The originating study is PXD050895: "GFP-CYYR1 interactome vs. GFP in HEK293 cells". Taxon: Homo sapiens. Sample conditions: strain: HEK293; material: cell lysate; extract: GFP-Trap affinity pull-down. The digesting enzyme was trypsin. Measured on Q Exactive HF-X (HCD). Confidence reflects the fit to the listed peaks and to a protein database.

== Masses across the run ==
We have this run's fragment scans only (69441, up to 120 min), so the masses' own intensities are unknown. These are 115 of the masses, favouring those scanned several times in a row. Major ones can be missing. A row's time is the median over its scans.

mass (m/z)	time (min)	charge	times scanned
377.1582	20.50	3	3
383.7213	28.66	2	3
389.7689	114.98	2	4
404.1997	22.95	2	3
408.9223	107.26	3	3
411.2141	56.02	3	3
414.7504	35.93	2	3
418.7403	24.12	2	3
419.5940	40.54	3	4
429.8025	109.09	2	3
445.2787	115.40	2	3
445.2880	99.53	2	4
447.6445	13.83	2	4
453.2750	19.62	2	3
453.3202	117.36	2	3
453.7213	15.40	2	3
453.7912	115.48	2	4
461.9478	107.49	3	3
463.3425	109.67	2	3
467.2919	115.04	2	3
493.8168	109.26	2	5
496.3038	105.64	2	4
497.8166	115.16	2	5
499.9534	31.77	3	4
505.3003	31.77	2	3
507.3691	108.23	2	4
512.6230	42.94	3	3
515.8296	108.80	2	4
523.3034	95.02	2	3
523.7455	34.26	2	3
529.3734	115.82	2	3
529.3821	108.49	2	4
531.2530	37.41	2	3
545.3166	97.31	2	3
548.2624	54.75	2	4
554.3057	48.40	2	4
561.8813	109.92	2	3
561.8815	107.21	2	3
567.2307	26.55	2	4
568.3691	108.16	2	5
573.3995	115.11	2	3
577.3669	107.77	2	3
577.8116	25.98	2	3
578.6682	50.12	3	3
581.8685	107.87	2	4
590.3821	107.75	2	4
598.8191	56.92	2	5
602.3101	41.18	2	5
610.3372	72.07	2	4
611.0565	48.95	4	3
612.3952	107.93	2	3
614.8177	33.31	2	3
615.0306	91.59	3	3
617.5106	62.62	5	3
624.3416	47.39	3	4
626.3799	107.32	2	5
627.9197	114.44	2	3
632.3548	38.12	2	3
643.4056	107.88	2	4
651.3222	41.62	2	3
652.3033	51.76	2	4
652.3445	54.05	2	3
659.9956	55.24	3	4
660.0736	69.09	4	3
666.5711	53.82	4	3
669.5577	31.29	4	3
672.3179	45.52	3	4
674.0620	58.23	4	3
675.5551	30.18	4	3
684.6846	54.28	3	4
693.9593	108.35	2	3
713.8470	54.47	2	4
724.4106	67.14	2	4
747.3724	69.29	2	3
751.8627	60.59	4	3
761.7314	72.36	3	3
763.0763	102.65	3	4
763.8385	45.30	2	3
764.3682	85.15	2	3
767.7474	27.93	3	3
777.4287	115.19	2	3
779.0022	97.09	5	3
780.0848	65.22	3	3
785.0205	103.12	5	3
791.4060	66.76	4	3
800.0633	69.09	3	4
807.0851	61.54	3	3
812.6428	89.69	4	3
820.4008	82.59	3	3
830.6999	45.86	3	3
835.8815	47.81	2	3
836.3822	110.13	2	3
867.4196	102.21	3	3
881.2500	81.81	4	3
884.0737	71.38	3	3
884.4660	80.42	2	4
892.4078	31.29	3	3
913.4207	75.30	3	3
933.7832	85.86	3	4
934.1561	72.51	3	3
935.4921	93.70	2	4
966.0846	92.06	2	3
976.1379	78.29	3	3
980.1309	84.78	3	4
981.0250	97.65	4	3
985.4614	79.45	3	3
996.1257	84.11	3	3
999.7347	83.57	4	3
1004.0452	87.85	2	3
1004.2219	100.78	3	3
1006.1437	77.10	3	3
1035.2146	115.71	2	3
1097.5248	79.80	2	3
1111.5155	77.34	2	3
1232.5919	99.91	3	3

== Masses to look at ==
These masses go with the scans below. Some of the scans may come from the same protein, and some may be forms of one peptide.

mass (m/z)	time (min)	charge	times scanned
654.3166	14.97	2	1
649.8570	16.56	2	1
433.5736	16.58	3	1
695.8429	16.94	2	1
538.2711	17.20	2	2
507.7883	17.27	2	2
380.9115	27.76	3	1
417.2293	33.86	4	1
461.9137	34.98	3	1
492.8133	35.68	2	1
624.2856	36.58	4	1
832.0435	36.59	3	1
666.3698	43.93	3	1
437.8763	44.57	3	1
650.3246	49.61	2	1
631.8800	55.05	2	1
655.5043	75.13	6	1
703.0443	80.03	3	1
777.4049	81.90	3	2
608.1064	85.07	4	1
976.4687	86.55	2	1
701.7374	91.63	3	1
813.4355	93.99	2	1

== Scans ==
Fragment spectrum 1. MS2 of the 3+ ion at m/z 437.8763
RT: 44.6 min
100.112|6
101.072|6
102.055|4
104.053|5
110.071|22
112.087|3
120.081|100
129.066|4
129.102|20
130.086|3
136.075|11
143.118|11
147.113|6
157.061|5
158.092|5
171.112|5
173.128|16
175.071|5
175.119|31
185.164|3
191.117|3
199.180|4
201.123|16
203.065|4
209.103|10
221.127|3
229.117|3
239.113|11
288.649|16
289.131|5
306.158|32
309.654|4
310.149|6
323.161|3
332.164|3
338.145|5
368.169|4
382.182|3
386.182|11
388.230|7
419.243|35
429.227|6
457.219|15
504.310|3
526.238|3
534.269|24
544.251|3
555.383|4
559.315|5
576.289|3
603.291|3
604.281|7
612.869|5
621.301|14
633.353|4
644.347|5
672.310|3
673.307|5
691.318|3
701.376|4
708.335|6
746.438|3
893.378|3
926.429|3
Marked peaks: 120.081 is immonium F | 419.243 is y3 | 306.158 is y2 | 175.119 is y1 | 534.269 is y4 | 110.071 is immonium H | 201.123 is internal DL-CO | 457.219 is b4 | 621.301 is y5 | 239.113 is internal TH | 386.182 is b3 | 209.103 is internal HA | 604.281 is b5 | 429.227 is a4 | 310.149 is internal THA | 708.335 is y6 | 158.092 is y1-NH3 | 157.061 is internal SS-H2O | 673.307 is b6-H2O | 104.053 is immonium M | 175.071 is internal SS | 289.131 is y2-NH3 | 203.065 is internal SD | 368.169 is b3-H2O | 603.291 is y5-H2O | 229.117 is internal DL | 112.087 is immonium R-NH3 | 893.378 is b8 | 691.318 is b6 | 221.127 is a2 | 576.289 is a5
Best match: FTHAFSSDLMR [near certain]
Source protein: Fructose-2,6-bisphosphatase TIGAR (TIGAR, Q9NQ88)

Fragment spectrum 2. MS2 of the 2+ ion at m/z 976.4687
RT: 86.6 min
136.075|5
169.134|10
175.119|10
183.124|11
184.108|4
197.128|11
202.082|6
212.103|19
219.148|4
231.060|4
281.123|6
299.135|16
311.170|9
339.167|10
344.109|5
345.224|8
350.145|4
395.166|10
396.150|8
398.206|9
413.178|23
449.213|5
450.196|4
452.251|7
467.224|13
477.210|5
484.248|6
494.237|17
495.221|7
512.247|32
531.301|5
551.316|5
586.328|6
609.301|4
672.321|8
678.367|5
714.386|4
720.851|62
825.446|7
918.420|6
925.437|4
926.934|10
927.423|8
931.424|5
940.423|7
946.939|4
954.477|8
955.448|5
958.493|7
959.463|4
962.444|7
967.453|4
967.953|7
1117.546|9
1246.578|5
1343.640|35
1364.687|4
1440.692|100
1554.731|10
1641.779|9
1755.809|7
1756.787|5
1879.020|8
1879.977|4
Marked peaks: 1440.692 is y11 | 720.851 is y11(2+) | 1343.640 is y10 | 512.247 is b5 | 413.178 is internal PNSN | 212.103 is internal PN | 494.237 is b5-H2O | 299.135 is internal PNS | 197.128 is b2 | 169.134 is a2 | 926.934 is y15(2+) | 1554.731 is y12 | 175.119 is y1 | 1641.779 is y13 | 311.170 is b3 | 398.206 is b4 | 1117.546 is y8 | 345.224 is y3 | 954.477 is y7 | 672.321 is y10(2+) | 495.221 is b5-NH3 | 825.446 is y6 | 1755.809 is y14 | 967.953 is p-NH3(2+) | 484.248 is a5 | 202.082 is internal NS | 918.420 is y15-NH3(2+) | 281.123 is internal PNS-H2O | 1246.578 is y9 | 531.301 is y4 | 136.075 is immonium Y | 678.367 is y5 | 967.453 is p-H2O(2+) | 184.108 is internal PN-CO | 609.301 is b6
Best match: VPNSNPPEYEFFWGLR [near certain]
Source protein: Melanoma-associated antigen D2 (MAGED2, Q9UNF1)

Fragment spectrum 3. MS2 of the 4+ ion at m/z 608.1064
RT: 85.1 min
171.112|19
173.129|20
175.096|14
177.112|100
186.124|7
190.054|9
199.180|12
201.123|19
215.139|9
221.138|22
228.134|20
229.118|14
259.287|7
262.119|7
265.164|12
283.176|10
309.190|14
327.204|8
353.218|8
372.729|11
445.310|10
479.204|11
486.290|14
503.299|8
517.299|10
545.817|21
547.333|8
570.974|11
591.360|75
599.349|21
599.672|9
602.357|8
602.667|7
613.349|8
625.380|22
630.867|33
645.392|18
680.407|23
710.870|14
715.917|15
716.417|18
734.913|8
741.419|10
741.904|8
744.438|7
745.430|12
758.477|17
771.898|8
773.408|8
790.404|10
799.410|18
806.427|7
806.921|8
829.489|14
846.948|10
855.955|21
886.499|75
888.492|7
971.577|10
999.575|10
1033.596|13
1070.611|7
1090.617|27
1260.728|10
Marked peaks: 886.499 is b9 | 630.867 is y13(2+) | 1090.617 is y11 | 680.407 is y14(2+) | 625.380 is b6 | 545.817 is y11(2+) | 228.134 is internal GGL | 171.112 is b2 | 645.392 is y6 | 716.417 is y15(2+)+i | 758.477 is y7 | 715.917 is y15(2+) | 829.489 is y18(2+) | 1033.596 is y10 | 971.577 is a10 | 445.310 is y4 | 517.299 is y10(2+) | 999.575 is b10 | 1260.728 is y13 | 602.357 is y12(2+) | 327.204 is internal VGLG | 1070.611 is b11 | 262.119 is internal FGG
Best match: IGRLANFGGLAVGLGFGALAEVAKK [near certain]
Source protein: Atypical kinase COQ8A, mitochondrial (COQ8A, Q8NI60)

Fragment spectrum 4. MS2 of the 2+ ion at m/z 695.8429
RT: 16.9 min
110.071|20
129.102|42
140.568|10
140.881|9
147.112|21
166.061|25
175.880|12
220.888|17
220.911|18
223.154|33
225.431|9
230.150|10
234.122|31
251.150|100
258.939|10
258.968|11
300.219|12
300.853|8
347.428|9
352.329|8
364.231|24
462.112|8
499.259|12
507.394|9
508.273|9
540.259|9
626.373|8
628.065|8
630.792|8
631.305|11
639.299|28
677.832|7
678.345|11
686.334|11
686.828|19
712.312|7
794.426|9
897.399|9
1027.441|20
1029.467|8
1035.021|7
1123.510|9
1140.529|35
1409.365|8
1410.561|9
Marked peaks: 251.150 is b2 | 129.102 is y1-H2O | 1140.529 is y10 | 223.154 is a2 | 639.299 is y11(2+) | 364.231 is b3 | 147.112 is y1 | 110.071 is immonium H | 1027.441 is y9 | 686.828 is p-H2O(2+) | 499.259 is y4 | 230.150 is y2-H2O | 1123.510 is y10-NH3 | 630.792 is y11-NH3(2+) | 1029.467 is b9
Best match: LHLNQNGDHNTK [near certain]
Source protein: COMM domain-containing protein 2 (COMMD2, Q86X83)

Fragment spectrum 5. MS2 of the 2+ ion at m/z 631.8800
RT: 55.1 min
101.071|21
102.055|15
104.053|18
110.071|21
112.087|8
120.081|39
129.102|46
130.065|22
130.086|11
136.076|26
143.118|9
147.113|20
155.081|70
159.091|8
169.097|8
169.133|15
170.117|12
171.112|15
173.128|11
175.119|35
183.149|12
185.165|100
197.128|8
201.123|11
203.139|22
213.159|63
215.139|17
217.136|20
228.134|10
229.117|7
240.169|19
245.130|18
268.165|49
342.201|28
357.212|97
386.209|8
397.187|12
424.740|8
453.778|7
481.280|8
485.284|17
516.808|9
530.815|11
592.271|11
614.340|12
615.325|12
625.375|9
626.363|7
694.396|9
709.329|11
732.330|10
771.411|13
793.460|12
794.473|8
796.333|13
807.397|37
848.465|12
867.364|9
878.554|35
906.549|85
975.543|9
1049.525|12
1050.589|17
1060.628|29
Marked peaks: 185.165 is a2 | 357.212 is y4 | 906.549 is b8 | 213.159 is b2 | 268.165 is internal LPG | 878.554 is a8 | 1060.628 is b10 | 203.139 is y2 | 101.071 is immonium Q | 793.460 is b7 | 530.815 is b10(2+) | 625.375 is b5 | 112.087 is immonium R-NH3 | 453.778 is b8(2+)
Best match: LVQQRPALPGLA [near certain]
Source protein: HEAT repeat-containing protein 3 (HEATR3, Q7Z4Q2)

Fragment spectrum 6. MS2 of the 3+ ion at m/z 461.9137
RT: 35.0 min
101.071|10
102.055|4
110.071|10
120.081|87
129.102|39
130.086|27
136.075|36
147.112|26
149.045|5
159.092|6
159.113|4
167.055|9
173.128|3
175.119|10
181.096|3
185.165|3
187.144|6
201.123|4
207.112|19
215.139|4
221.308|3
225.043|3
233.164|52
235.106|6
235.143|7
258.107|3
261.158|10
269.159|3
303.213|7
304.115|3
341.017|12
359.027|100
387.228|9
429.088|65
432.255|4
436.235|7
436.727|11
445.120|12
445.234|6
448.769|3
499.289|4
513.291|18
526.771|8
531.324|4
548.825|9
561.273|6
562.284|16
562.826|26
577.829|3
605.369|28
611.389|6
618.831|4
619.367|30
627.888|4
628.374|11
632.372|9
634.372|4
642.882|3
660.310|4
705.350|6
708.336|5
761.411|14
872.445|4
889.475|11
Marked peaks: 120.081 is immonium F | 233.164 is a2 | 136.075 is immonium Y | 562.284 is y9(2+) | 761.411 is y6 | 889.475 is y7 | 436.727 is y7-NH3(2+) | 101.071 is immonium Q | 261.158 is b2 | 175.119 is y1 | 632.372 is y5 | 526.771 is y8(2+) | 436.235 is y7-H2O(2+) | 303.213 is y2 | 445.234 is y7(2+) | 531.324 is y4 | 432.255 is y3 | 102.055 is immonium E | 872.445 is y7-NH3 | 618.831 is y10(2+)
Best match: FIAYQETVEKR [near certain]
Source protein: HEAT repeat-containing protein 3 (HEATR3, Q7Z4Q2)

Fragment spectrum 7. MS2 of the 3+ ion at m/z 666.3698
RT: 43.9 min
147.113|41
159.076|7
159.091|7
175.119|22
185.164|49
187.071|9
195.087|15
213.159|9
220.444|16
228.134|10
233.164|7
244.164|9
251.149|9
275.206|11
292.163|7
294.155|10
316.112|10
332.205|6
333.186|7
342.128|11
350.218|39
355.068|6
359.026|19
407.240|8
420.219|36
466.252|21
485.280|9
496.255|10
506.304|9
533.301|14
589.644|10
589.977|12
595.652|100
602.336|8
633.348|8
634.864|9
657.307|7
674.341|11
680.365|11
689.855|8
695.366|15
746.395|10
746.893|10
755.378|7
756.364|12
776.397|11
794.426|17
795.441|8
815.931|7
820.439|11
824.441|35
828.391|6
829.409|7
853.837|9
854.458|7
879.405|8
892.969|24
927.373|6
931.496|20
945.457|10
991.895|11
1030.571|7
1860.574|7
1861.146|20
Marked peaks: 595.652 is y15(3+) | 185.164 is a2 | 147.113 is y1 | 350.218 is b3 | 420.219 is internal QYK | 824.441 is y14(2+) | 892.969 is y15(2+) | 466.252 is y7(2+) | 931.496 is y7 | 794.426 is y6 | 695.366 is y5 | 275.206 is y2 | 746.893 is y12(2+)+i | 746.395 is y12(2+) | 294.155 is internal HGV | 506.304 is b5 | 213.159 is b2 | 633.348 is y16(3+) | 407.240 is b4 | 689.855 is y11(2+) | 602.336 is b11(2+) | 1030.571 is y8 | 815.931 is y14-NH3(2+) | 332.205 is b3-H2O
Best match: VIHGVINSFVHVEQYKK [near certain]
Source protein: Cullin-2 (CUL2, Q13617)

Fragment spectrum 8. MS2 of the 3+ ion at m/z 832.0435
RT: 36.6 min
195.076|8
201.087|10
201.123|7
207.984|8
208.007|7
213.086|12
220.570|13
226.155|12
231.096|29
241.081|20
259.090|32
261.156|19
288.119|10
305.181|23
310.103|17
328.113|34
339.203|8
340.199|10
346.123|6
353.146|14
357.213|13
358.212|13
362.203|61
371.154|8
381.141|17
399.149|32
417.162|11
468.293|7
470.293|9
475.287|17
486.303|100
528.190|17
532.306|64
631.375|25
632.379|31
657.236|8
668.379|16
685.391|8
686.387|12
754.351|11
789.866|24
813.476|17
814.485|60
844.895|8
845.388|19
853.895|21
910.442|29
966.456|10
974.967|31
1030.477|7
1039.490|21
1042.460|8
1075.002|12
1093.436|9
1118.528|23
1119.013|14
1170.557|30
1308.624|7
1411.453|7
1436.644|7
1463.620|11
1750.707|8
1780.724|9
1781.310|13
Marked peaks: 486.303 is y4 | 328.113 is b3-H2O | 399.149 is b4-H2O | 259.090 is b2 | 974.967 is y17(2+) | 1170.557 is y10 | 910.442 is y16(2+) | 231.096 is a2 | 789.866 is y14(2+) | 1118.528 is y20(2+) | 1039.490 is y18(2+) | 853.895 is y15(2+) | 241.081 is b2-H2O | 845.388 is y15-NH3(2+) | 261.156 is y2 | 528.190 is b5-H2O | 1075.002 is y19(2+) | 226.155 is internal PK | 213.086 is internal PD | 754.351 is y13(2+) | 417.162 is b4 | 288.119 is internal ESA | 340.199 is internal PKN | 201.087 is internal AE | 966.456 is y17-NH3(2+) | 844.895 is y15-H2O(2+) | 657.236 is b6-H2O | 1030.477 is y18-H2O(2+) | 1436.644 is y12 | 468.293 is y4-H2O | 346.123 is b3
Best match: EESAEELQAAEHPDEVEDPKNK [near certain]
Source protein: Small acidic protein (SMAP, O00193)

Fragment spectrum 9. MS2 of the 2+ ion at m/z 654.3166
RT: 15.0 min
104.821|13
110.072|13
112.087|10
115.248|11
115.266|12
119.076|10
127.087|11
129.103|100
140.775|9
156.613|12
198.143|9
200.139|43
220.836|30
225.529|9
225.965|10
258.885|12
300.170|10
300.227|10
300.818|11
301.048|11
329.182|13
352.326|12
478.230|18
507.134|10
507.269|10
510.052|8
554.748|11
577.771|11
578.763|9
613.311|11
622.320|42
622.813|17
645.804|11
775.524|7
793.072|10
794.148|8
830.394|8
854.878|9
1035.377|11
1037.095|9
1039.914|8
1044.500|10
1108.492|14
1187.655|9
Marked peaks: 129.103 is y1-H2O | 200.139 is b2 | 622.320 is p-CH4SO(2+) | 478.230 is y4 | 1108.492 is y10 | 329.182 is b3 | 554.748 is y10(2+) | 645.804 is p-NH3(2+) | 830.394 is b8
Best match: AKEDSGNKPM(+15.99)SK [very likely]
Source protein: Survival of motor neuron-related-splicing factor 30 (SMNDC1, O75940)

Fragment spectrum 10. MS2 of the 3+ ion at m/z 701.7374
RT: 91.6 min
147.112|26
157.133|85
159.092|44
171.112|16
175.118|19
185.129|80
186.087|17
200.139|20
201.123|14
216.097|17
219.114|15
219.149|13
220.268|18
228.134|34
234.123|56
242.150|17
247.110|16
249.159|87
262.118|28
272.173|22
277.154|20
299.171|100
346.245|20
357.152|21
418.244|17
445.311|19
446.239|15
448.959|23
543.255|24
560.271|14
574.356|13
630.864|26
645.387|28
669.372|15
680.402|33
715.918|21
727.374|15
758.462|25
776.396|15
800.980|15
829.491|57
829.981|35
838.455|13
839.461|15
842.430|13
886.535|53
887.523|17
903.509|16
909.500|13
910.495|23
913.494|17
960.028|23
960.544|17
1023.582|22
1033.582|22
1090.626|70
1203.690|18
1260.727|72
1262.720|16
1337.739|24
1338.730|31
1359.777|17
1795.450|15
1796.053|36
Compared with scan 3, the neutral mass is about 326.21 Da lighter. Recurring here: that scan's y4, y6, y11, y13, y13(2+), y14(2+), y15(2+) and y18(2+). Shifted by that mass: that scan's b6 to 299.171 (b3 here).
Marked peaks: 299.171 is b3 | 157.133 is a2 | 185.129 is b2 | 1260.727 is y13 | 1090.626 is y11 | 829.491 is y18(2+) | 234.123 is internal NF-CO | 886.535 is y9 | 228.134 is internal GGL | 680.402 is y14(2+) | 262.118 is internal NF | 645.387 is y6 | 147.112 is y1 | 630.864 is y13(2+) | 543.255 is b6-NH3 | 960.028 is y20(2+) | 715.918 is y15(2+) | 200.139 is internal AK | 346.245 is y3 | 445.311 is y4 | 1203.690 is y12 | 186.087 is internal AN | 242.150 is internal GLA | 1359.777 is y14 | 418.244 is a4 | 171.112 is internal GL | 727.374 is b8-NH3 | 446.239 is b4 | 800.980 is y17(2+) | 574.356 is y5
Best match: LANFGGLAVGLGFGALAEVAKK [near certain]
Source protein: Atypical kinase COQ8A, mitochondrial (COQ8A, Q8NI60)

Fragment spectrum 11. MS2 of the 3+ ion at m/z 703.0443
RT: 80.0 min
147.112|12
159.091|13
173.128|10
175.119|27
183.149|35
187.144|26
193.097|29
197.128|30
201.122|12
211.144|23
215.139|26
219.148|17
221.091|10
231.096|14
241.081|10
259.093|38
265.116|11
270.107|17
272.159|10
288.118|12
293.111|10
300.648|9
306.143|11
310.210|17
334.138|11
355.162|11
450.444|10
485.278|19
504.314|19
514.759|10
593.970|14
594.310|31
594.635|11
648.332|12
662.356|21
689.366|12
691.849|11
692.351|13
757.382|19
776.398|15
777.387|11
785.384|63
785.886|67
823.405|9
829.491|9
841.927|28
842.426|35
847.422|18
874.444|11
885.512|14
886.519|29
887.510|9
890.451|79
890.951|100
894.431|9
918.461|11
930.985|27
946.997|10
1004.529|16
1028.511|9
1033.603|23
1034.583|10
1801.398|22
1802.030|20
Marked peaks: 890.951 is y16(2+)+i | 890.451 is y16(2+) | 785.886 is y14(2+)+i | 785.384 is y14(2+) | 842.426 is y15(2+)+i | 197.128 is b2-H2O | 841.927 is y15(2+) | 175.119 is y1 | 215.139 is b2 | 187.144 is a2 | 310.210 is b3-H2O | 593.970 is y16(3+) | 946.997 is y17(2+) | 514.759 is y7(2+) | 1028.511 is y7
Best match: LTLPLGGAAAVDEYLEYRR [very likely]
Source protein: Protein FAM221A (FAM221A, A4D161)

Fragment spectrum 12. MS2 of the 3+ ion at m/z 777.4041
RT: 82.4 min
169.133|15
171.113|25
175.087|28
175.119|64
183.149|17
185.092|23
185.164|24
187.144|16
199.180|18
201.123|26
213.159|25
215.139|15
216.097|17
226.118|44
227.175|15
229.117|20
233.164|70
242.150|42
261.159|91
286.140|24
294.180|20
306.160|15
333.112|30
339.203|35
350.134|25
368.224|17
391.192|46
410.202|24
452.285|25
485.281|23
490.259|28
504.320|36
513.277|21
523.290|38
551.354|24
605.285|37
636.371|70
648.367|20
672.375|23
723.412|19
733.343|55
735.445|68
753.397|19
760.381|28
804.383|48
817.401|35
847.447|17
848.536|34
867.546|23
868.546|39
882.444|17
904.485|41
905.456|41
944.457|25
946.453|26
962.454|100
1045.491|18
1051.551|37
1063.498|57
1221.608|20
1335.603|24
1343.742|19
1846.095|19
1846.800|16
Marked peaks: 962.454 is y9 | 636.371 is b6 | 735.445 is b7 | 175.119 is y1 | 1063.498 is y10 | 733.343 is y6 | 804.383 is y7 | 391.192 is y3 | 523.290 is b5 | 605.285 is y5 | 339.203 is internal PQL | 848.536 is b8 | 490.259 is y4 | 452.285 is internal PQLL | 944.457 is y9-H2O | 1335.603 is y13 | 551.354 is internal PQLLV | 410.202 is b4 | 185.092 is b2 | 1045.491 is y10-H2O
Best match: PSPQLLVLFGSQTGTAQDVSER [near certain]
Source protein: NADPH-dependent diflavin oxidoreductase 1 (NDOR1, Q9UHB4)

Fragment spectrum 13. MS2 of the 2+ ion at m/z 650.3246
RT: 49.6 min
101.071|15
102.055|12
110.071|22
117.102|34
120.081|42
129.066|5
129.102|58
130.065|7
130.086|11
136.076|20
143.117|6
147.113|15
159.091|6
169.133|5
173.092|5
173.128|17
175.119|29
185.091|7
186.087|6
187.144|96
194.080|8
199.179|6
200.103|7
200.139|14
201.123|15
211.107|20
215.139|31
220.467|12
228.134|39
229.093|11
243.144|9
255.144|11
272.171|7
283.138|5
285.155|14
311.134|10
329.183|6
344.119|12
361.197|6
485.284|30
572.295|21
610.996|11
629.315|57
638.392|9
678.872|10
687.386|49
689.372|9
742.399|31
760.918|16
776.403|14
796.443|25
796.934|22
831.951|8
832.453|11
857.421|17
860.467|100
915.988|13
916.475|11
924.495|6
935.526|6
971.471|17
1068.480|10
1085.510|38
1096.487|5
Marked peaks: 187.144 is a2 | 629.315 is y5 | 1085.510 is y9 | 742.399 is y6 | 215.139 is b2 | 175.119 is y1 | 572.295 is y4 | 857.421 is y7 | 971.471 is y8 | 344.119 is internal NND | 1068.480 is y9-NH3 | 159.091 is immonium W | 361.197 is y2 | 329.183 is b3
Best match: TLNNDLGPNWR [near certain]
Source protein: Atypical kinase COQ8A, mitochondrial (COQ8A, Q8NI60)

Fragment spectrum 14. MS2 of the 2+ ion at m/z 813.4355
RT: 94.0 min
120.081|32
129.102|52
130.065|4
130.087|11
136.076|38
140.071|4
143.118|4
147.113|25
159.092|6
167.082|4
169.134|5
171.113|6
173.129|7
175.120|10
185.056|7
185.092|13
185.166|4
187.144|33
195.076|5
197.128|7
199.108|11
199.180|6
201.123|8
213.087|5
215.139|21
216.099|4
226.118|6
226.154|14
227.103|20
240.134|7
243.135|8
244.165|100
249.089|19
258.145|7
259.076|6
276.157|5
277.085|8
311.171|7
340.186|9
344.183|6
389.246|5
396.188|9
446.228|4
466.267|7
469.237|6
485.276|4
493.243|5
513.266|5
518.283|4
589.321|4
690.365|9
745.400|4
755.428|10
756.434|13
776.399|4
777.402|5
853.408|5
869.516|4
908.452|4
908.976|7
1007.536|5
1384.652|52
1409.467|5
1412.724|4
Marked peaks: 129.102 is y1-H2O | 120.081 is immonium F | 147.113 is y1 | 130.087 is y1-NH3 | 258.145 is y2-H2O | 276.157 is y2 | 1007.536 is b10 | 908.452 is b9 | 446.228 is b9-NH3(2+)
Best match: RSPDGAPVQVFVPEK [very likely]
Source protein: Innate immunity activator protein (INAVA, Q3KP66)

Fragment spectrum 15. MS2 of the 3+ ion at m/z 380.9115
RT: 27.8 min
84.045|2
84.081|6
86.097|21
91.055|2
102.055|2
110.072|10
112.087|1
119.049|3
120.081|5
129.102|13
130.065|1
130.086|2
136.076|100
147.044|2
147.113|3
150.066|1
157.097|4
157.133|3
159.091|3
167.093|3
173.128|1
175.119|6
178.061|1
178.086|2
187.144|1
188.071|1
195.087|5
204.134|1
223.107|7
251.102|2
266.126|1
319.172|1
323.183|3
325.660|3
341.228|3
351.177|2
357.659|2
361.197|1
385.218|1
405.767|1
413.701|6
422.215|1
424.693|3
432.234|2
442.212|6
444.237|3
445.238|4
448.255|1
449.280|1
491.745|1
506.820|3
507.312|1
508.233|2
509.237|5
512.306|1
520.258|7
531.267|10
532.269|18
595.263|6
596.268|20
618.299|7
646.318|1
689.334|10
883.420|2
Marked peaks: 86.097 is immonium L/I | 129.102 is y1-H2O | 84.081 is immonium K-NH3 | 157.097 is y3-H2O(2+) | 147.113 is y1 | 341.228 is b3 | 130.086 is y1-NH3 | 449.280 is b8(2+) | 405.767 is b7(2+) | 112.087 is immonium R-NH3
Best match: RALLSLRSPK [very likely]
Source protein: Melanoma-associated antigen D2 (MAGED2, Q9UNF1)

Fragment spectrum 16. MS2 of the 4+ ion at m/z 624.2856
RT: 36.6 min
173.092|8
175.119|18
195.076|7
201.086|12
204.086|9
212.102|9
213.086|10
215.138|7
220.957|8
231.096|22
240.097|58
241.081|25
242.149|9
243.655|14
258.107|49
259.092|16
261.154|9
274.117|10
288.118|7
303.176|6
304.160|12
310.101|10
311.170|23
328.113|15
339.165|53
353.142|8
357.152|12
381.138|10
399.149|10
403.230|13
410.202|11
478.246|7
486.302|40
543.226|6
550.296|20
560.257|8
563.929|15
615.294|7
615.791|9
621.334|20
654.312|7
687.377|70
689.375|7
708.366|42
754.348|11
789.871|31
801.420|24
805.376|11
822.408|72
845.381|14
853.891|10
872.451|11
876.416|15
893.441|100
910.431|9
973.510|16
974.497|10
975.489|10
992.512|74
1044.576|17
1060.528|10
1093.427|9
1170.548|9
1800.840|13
Same neutral mass as scan 8, at another charge and at about the same time. The peaks in common include that scan's b2, y2, y4, y10, y13(2+), y14(2+), y15(2+) and y16(2+).
Marked peaks: 486.302 is y4 | 789.871 is y14(2+) | 241.081 is b2-H2O | 231.096 is a2 | 259.092 is b2 | 328.113 is b3-H2O | 845.381 is y15-NH3(2+) | 243.655 is y4(2+) | 754.348 is y13(2+) | 399.149 is b4-H2O | 853.891 is y15(2+) | 261.154 is y2 | 1170.548 is y10 | 910.431 is y16(2+) | 654.312 is y11(2+)
Best match: EESAEELQAAEHPDEVEDPKNK [very likely]
Source protein: Small acidic protein (SMAP, O00193)
Further peaks fit a co-eluting peptide: WSTANPSTVAGR/2 at m/z 623.81, with 175.119 is y1 | 274.117 is b2 | 303.176 is y3 | 687.377 is y7 | 801.420 is y8 | 872.451 is y9 | 1060.528 is y11

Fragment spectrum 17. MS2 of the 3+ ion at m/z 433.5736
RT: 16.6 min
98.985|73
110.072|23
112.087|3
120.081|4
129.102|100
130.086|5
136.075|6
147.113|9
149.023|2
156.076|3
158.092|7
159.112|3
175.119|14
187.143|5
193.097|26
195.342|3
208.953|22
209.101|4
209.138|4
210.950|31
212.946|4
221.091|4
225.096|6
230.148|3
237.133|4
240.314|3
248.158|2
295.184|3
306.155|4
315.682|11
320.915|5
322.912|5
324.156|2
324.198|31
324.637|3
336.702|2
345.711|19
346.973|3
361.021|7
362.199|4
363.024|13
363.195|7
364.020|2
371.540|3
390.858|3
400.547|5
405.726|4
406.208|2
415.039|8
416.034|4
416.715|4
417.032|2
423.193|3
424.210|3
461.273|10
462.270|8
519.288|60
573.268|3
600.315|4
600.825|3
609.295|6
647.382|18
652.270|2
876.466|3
Marked peaks: 129.102 is y1-H2O | 110.072 is immonium H | 345.711 is y6(2+) | 461.273 is y4 | 147.113 is y1 | 609.295 is b6 | 130.086 is y1-NH3 | 400.547 is y11(3+) | 600.315 is y11(2+) | 306.155 is b3-H2O | 362.199 is y3 | 230.148 is y2-H2O | 159.112 is a2 | 876.466 is y8 | 295.184 is y5(2+) | 336.702 is y6-H2O(2+) | 248.158 is y2
Best match: VSHVADTKVNTK [near certain]
Source protein: Melanoma-associated antigen D2 (MAGED2, Q9UNF1)

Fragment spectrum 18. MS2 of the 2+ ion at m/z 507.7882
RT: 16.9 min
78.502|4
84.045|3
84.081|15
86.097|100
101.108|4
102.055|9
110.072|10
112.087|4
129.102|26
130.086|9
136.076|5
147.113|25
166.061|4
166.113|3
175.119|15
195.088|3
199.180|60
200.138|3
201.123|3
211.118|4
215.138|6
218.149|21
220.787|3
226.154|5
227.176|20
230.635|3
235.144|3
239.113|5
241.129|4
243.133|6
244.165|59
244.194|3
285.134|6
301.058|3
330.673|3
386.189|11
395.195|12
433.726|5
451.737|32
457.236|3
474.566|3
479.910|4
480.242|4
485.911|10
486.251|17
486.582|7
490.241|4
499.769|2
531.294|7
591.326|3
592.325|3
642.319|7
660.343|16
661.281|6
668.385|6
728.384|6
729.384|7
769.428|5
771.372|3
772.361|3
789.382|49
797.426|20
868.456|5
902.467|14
Marked peaks: 86.097 is immonium L/I | 129.102 is y1-H2O | 147.113 is y1 | 218.149 is y2 | 797.426 is b8 | 84.081 is immonium K-NH3 | 130.086 is y1-NH3 | 102.055 is immonium E | 668.385 is b7 | 868.456 is b9 | 769.428 is a8 | 112.087 is immonium R-NH3 | 101.108 is immonium K | 211.118 is b2-NH3 | 201.123 is y2-NH3 | 457.236 is y5-H2O | 200.138 is y2-H2O | 84.045 is immonium E-H2O
Best match: ARIQAGAEAK [very likely]
Source protein: Melanoma-associated antigen D2 (MAGED2, Q9UNF1)

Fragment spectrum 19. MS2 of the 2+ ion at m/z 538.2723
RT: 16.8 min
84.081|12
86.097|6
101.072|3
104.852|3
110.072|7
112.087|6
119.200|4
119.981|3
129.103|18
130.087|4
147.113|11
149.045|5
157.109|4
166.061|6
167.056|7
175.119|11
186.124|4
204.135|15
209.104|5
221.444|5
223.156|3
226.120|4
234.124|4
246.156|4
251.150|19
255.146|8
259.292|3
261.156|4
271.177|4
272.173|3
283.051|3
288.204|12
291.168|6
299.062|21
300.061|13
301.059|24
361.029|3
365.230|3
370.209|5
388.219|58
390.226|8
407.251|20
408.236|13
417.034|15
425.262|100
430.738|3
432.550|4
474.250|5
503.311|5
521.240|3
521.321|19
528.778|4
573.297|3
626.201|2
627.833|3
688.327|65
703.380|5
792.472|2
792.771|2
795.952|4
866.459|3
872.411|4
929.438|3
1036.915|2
Marked peaks: 688.327 is b6 | 388.219 is y4 | 129.103 is y1-H2O | 204.135 is y2 | 84.081 is immonium K-NH3 | 147.113 is y1 | 112.087 is immonium R-NH3 | 291.168 is y3 | 86.097 is immonium L/I | 370.209 is y4-H2O | 872.411 is b8 | 130.087 is y1-NH3 | 186.124 is y2-H2O | 929.438 is b9 | 573.297 is b5
Best match: SLRSEDPSGK [near certain]
Source protein: Atypical kinase COQ8A, mitochondrial (COQ8A, Q8NI60)

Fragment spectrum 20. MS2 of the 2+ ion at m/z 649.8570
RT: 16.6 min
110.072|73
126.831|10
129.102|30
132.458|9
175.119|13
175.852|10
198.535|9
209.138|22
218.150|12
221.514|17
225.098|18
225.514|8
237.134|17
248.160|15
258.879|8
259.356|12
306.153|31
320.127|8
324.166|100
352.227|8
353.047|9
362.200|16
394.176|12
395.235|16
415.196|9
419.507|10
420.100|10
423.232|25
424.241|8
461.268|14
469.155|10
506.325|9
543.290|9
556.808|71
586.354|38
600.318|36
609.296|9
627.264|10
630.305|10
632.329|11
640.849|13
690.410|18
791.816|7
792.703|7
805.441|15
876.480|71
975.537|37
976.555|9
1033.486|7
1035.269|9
Same neutral mass as scan 17, in a different charge state and at about the same time. Recurring here: scan 17's b6, y2, y3, y4, y8 and y11(2+).
Marked peaks: 324.166 is b3 | 110.072 is immonium H | 556.808 is y10(2+) | 876.480 is y8 | 975.537 is y9 | 600.318 is y11(2+) | 306.153 is b3-H2O | 129.102 is y1-H2O | 423.232 is b4 | 209.138 is internal HV-CO | 225.098 is internal SH | 690.410 is y6 | 237.134 is internal HV | 362.200 is y3 | 395.235 is a4 | 805.441 is y7 | 248.160 is y2 | 461.268 is y4 | 640.849 is p-H2O(2+) | 609.296 is b6
Best match: VSHVADTKVNTK [near certain]
Source protein: Melanoma-associated antigen D2 (MAGED2, Q9UNF1)

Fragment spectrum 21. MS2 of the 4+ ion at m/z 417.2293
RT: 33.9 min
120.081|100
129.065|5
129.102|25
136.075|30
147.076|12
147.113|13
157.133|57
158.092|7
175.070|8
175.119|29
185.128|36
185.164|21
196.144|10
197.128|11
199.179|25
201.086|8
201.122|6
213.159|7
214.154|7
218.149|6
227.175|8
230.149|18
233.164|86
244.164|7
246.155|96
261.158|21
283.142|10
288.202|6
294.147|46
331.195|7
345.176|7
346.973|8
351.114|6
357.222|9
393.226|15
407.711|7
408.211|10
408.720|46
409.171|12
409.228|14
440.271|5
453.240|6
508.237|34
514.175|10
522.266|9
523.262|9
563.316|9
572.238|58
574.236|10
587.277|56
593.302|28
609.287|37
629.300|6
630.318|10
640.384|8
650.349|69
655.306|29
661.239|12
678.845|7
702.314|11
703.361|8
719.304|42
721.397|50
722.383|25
Marked peaks: 136.075 is immonium Y | 129.102 is y1-H2O | 185.164 is a2 | 393.226 is y6-H2O(2+) | 147.113 is y1 | 630.318 is y10(2+) | 640.384 is y5 | 213.159 is b2 | 678.845 is y11(2+) | 440.271 is y3
Best match: LVPPPEETYSLHRK [very likely]
Source protein: Atypical kinase COQ8A, mitochondrial (COQ8A, Q8NI60)

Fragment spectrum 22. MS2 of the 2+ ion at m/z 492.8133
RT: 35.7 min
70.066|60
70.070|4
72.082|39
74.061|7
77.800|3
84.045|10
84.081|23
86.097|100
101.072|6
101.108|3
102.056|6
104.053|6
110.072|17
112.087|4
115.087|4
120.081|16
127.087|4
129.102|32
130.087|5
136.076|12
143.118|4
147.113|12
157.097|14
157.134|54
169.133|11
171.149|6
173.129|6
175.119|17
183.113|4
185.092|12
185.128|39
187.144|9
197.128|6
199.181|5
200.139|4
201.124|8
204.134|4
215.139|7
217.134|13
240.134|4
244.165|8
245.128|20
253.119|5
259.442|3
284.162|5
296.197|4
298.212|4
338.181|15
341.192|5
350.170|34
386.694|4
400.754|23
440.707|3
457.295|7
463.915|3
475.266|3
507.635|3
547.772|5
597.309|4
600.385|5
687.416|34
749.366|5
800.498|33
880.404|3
Marked peaks: 86.097 is immonium L/I | 70.066 is immonium P | 157.134 is a2 | 185.128 is b2 | 687.416 is y6 | 800.498 is y7 | 129.102 is y1-H2O | 400.754 is y7(2+) | 84.081 is immonium K-NH3 | 147.113 is y1 | 244.165 is y2 | 201.124 is internal LS | 457.295 is y8(2+) | 173.129 is internal LS-CO | 600.385 is y5 | 130.087 is y1-NH3 | 112.087 is immonium R-NH3 | 298.212 is b3 | 183.113 is internal LS-H2O | 101.108 is immonium K
Best match: ALLSLRSPK [near certain]
Source protein: Melanoma-associated antigen D2 (MAGED2, Q9UNF1)
Further peaks fit a co-eluting peptide: SPVVTIMGHVDHGK/3 at m/z 492.93, with 185.092 is b2 | 204.134 is y2 | 284.162 is b3 | 341.192 is y3 | 749.366 is y7 | 880.404 is y8

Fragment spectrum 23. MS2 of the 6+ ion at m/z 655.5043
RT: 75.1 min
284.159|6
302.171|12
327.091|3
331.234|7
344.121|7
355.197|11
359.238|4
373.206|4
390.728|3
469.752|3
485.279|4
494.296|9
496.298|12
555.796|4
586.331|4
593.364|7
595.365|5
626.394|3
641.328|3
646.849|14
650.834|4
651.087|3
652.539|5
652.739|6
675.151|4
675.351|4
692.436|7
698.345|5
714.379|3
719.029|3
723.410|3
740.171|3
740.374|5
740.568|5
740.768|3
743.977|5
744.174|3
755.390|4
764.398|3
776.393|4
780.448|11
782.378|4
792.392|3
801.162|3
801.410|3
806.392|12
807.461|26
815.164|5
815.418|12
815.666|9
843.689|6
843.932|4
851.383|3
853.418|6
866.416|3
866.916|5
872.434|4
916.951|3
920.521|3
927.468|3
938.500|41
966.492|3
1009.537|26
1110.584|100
Marked peaks: 496.298 is y4 | 780.448 is y7 | 595.365 is y5 | 359.238 is y3 | 641.328 is b11(2+) | 764.398 is y20(3+) | 390.728 is y7(2+)
Best match: TLNNDLGPNWRDKLEYFEERPFAAASIGQVHLAR [toss-up]
Source protein: Atypical kinase COQ8A, mitochondrial (COQ8A, Q8NI60), if the peptide is right
Further peaks fit a co-eluting peptide: TVTAMDVVYALK/2 at m/z 655.85, with 302.171 is b3 | 331.234 is y3 | 373.206 is b4 | 494.296 is y4 | 593.364 is y5 | 692.436 is y6 | 807.461 is y7 | 938.500 is y8 | 1009.537 is y9 | 1110.584 is y10

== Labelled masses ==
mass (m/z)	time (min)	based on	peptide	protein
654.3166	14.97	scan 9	AKEDSGNKPM(+15.99)SK	SMNDC1
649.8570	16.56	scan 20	VSHVADTKVNTK	MAGED2
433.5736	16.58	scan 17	VSHVADTKVNTK	MAGED2
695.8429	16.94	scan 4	LHLNQNGDHNTK	COMMD2
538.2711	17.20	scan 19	SLRSEDPSGK	COQ8A
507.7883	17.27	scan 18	ARIQAGAEAK	MAGED2
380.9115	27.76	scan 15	RALLSLRSPK	MAGED2
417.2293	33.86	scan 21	LVPPPEETYSLHRK	COQ8A
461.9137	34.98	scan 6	FIAYQETVEKR	HEATR3
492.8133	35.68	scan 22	ALLSLRSPK	MAGED2
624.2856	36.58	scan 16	EESAEELQAAEHPDEVEDPKNK	SMAP
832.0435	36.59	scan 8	EESAEELQAAEHPDEVEDPKNK	SMAP
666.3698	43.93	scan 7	VIHGVINSFVHVEQYKK	CUL2
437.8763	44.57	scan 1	FTHAFSSDLMR	TIGAR
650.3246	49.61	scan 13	TLNNDLGPNWR	COQ8A
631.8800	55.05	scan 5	LVQQRPALPGLA	HEATR3
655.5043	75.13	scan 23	TLNNDLGPNWRDKLEYFEERPFAAASIGQVHLAR (uncertain)	COQ8A, if the peptide is right
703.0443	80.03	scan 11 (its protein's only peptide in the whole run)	LTLPLGGAAAVDEYLEYRR	FAM221A (rests on one peptide)
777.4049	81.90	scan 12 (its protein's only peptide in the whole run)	PSPQLLVLFGSQTGTAQDVSER	NDOR1 (rests on one peptide)
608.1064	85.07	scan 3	IGRLANFGGLAVGLGFGALAEVAKK	COQ8A
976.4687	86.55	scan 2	VPNSNPPEYEFFWGLR	MAGED2
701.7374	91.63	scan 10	LANFGGLAVGLGFGALAEVAKK	COQ8A
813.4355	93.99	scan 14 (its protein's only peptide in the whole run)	RSPDGAPVQVFVPEK	INAVA (rests on one peptide)

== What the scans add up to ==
- Scans 2, 15, 17, 18, 20 and 22: 5 peptides of Melanoma-associated antigen D2 (MAGED2, Q9UNF1). These scans cover residues 126-137, 240-249, 431-446 and 529-538 of its 606 residues.
- Scans 3, 10, 13, 19 and 21: 5 peptides of Atypical kinase COQ8A, mitochondrial (COQ8A, Q8NI60). These scans cover residues 211-245, 315-325 and 599-612 of its 647 residues. Scan 23 may belong here too.
- Scans 5 and 6: 2 peptides of HEAT repeat-containing protein 3 (HEATR3, Q7Z4Q2). These scans cover residues 65-76 and 667-677 of its 680 residues.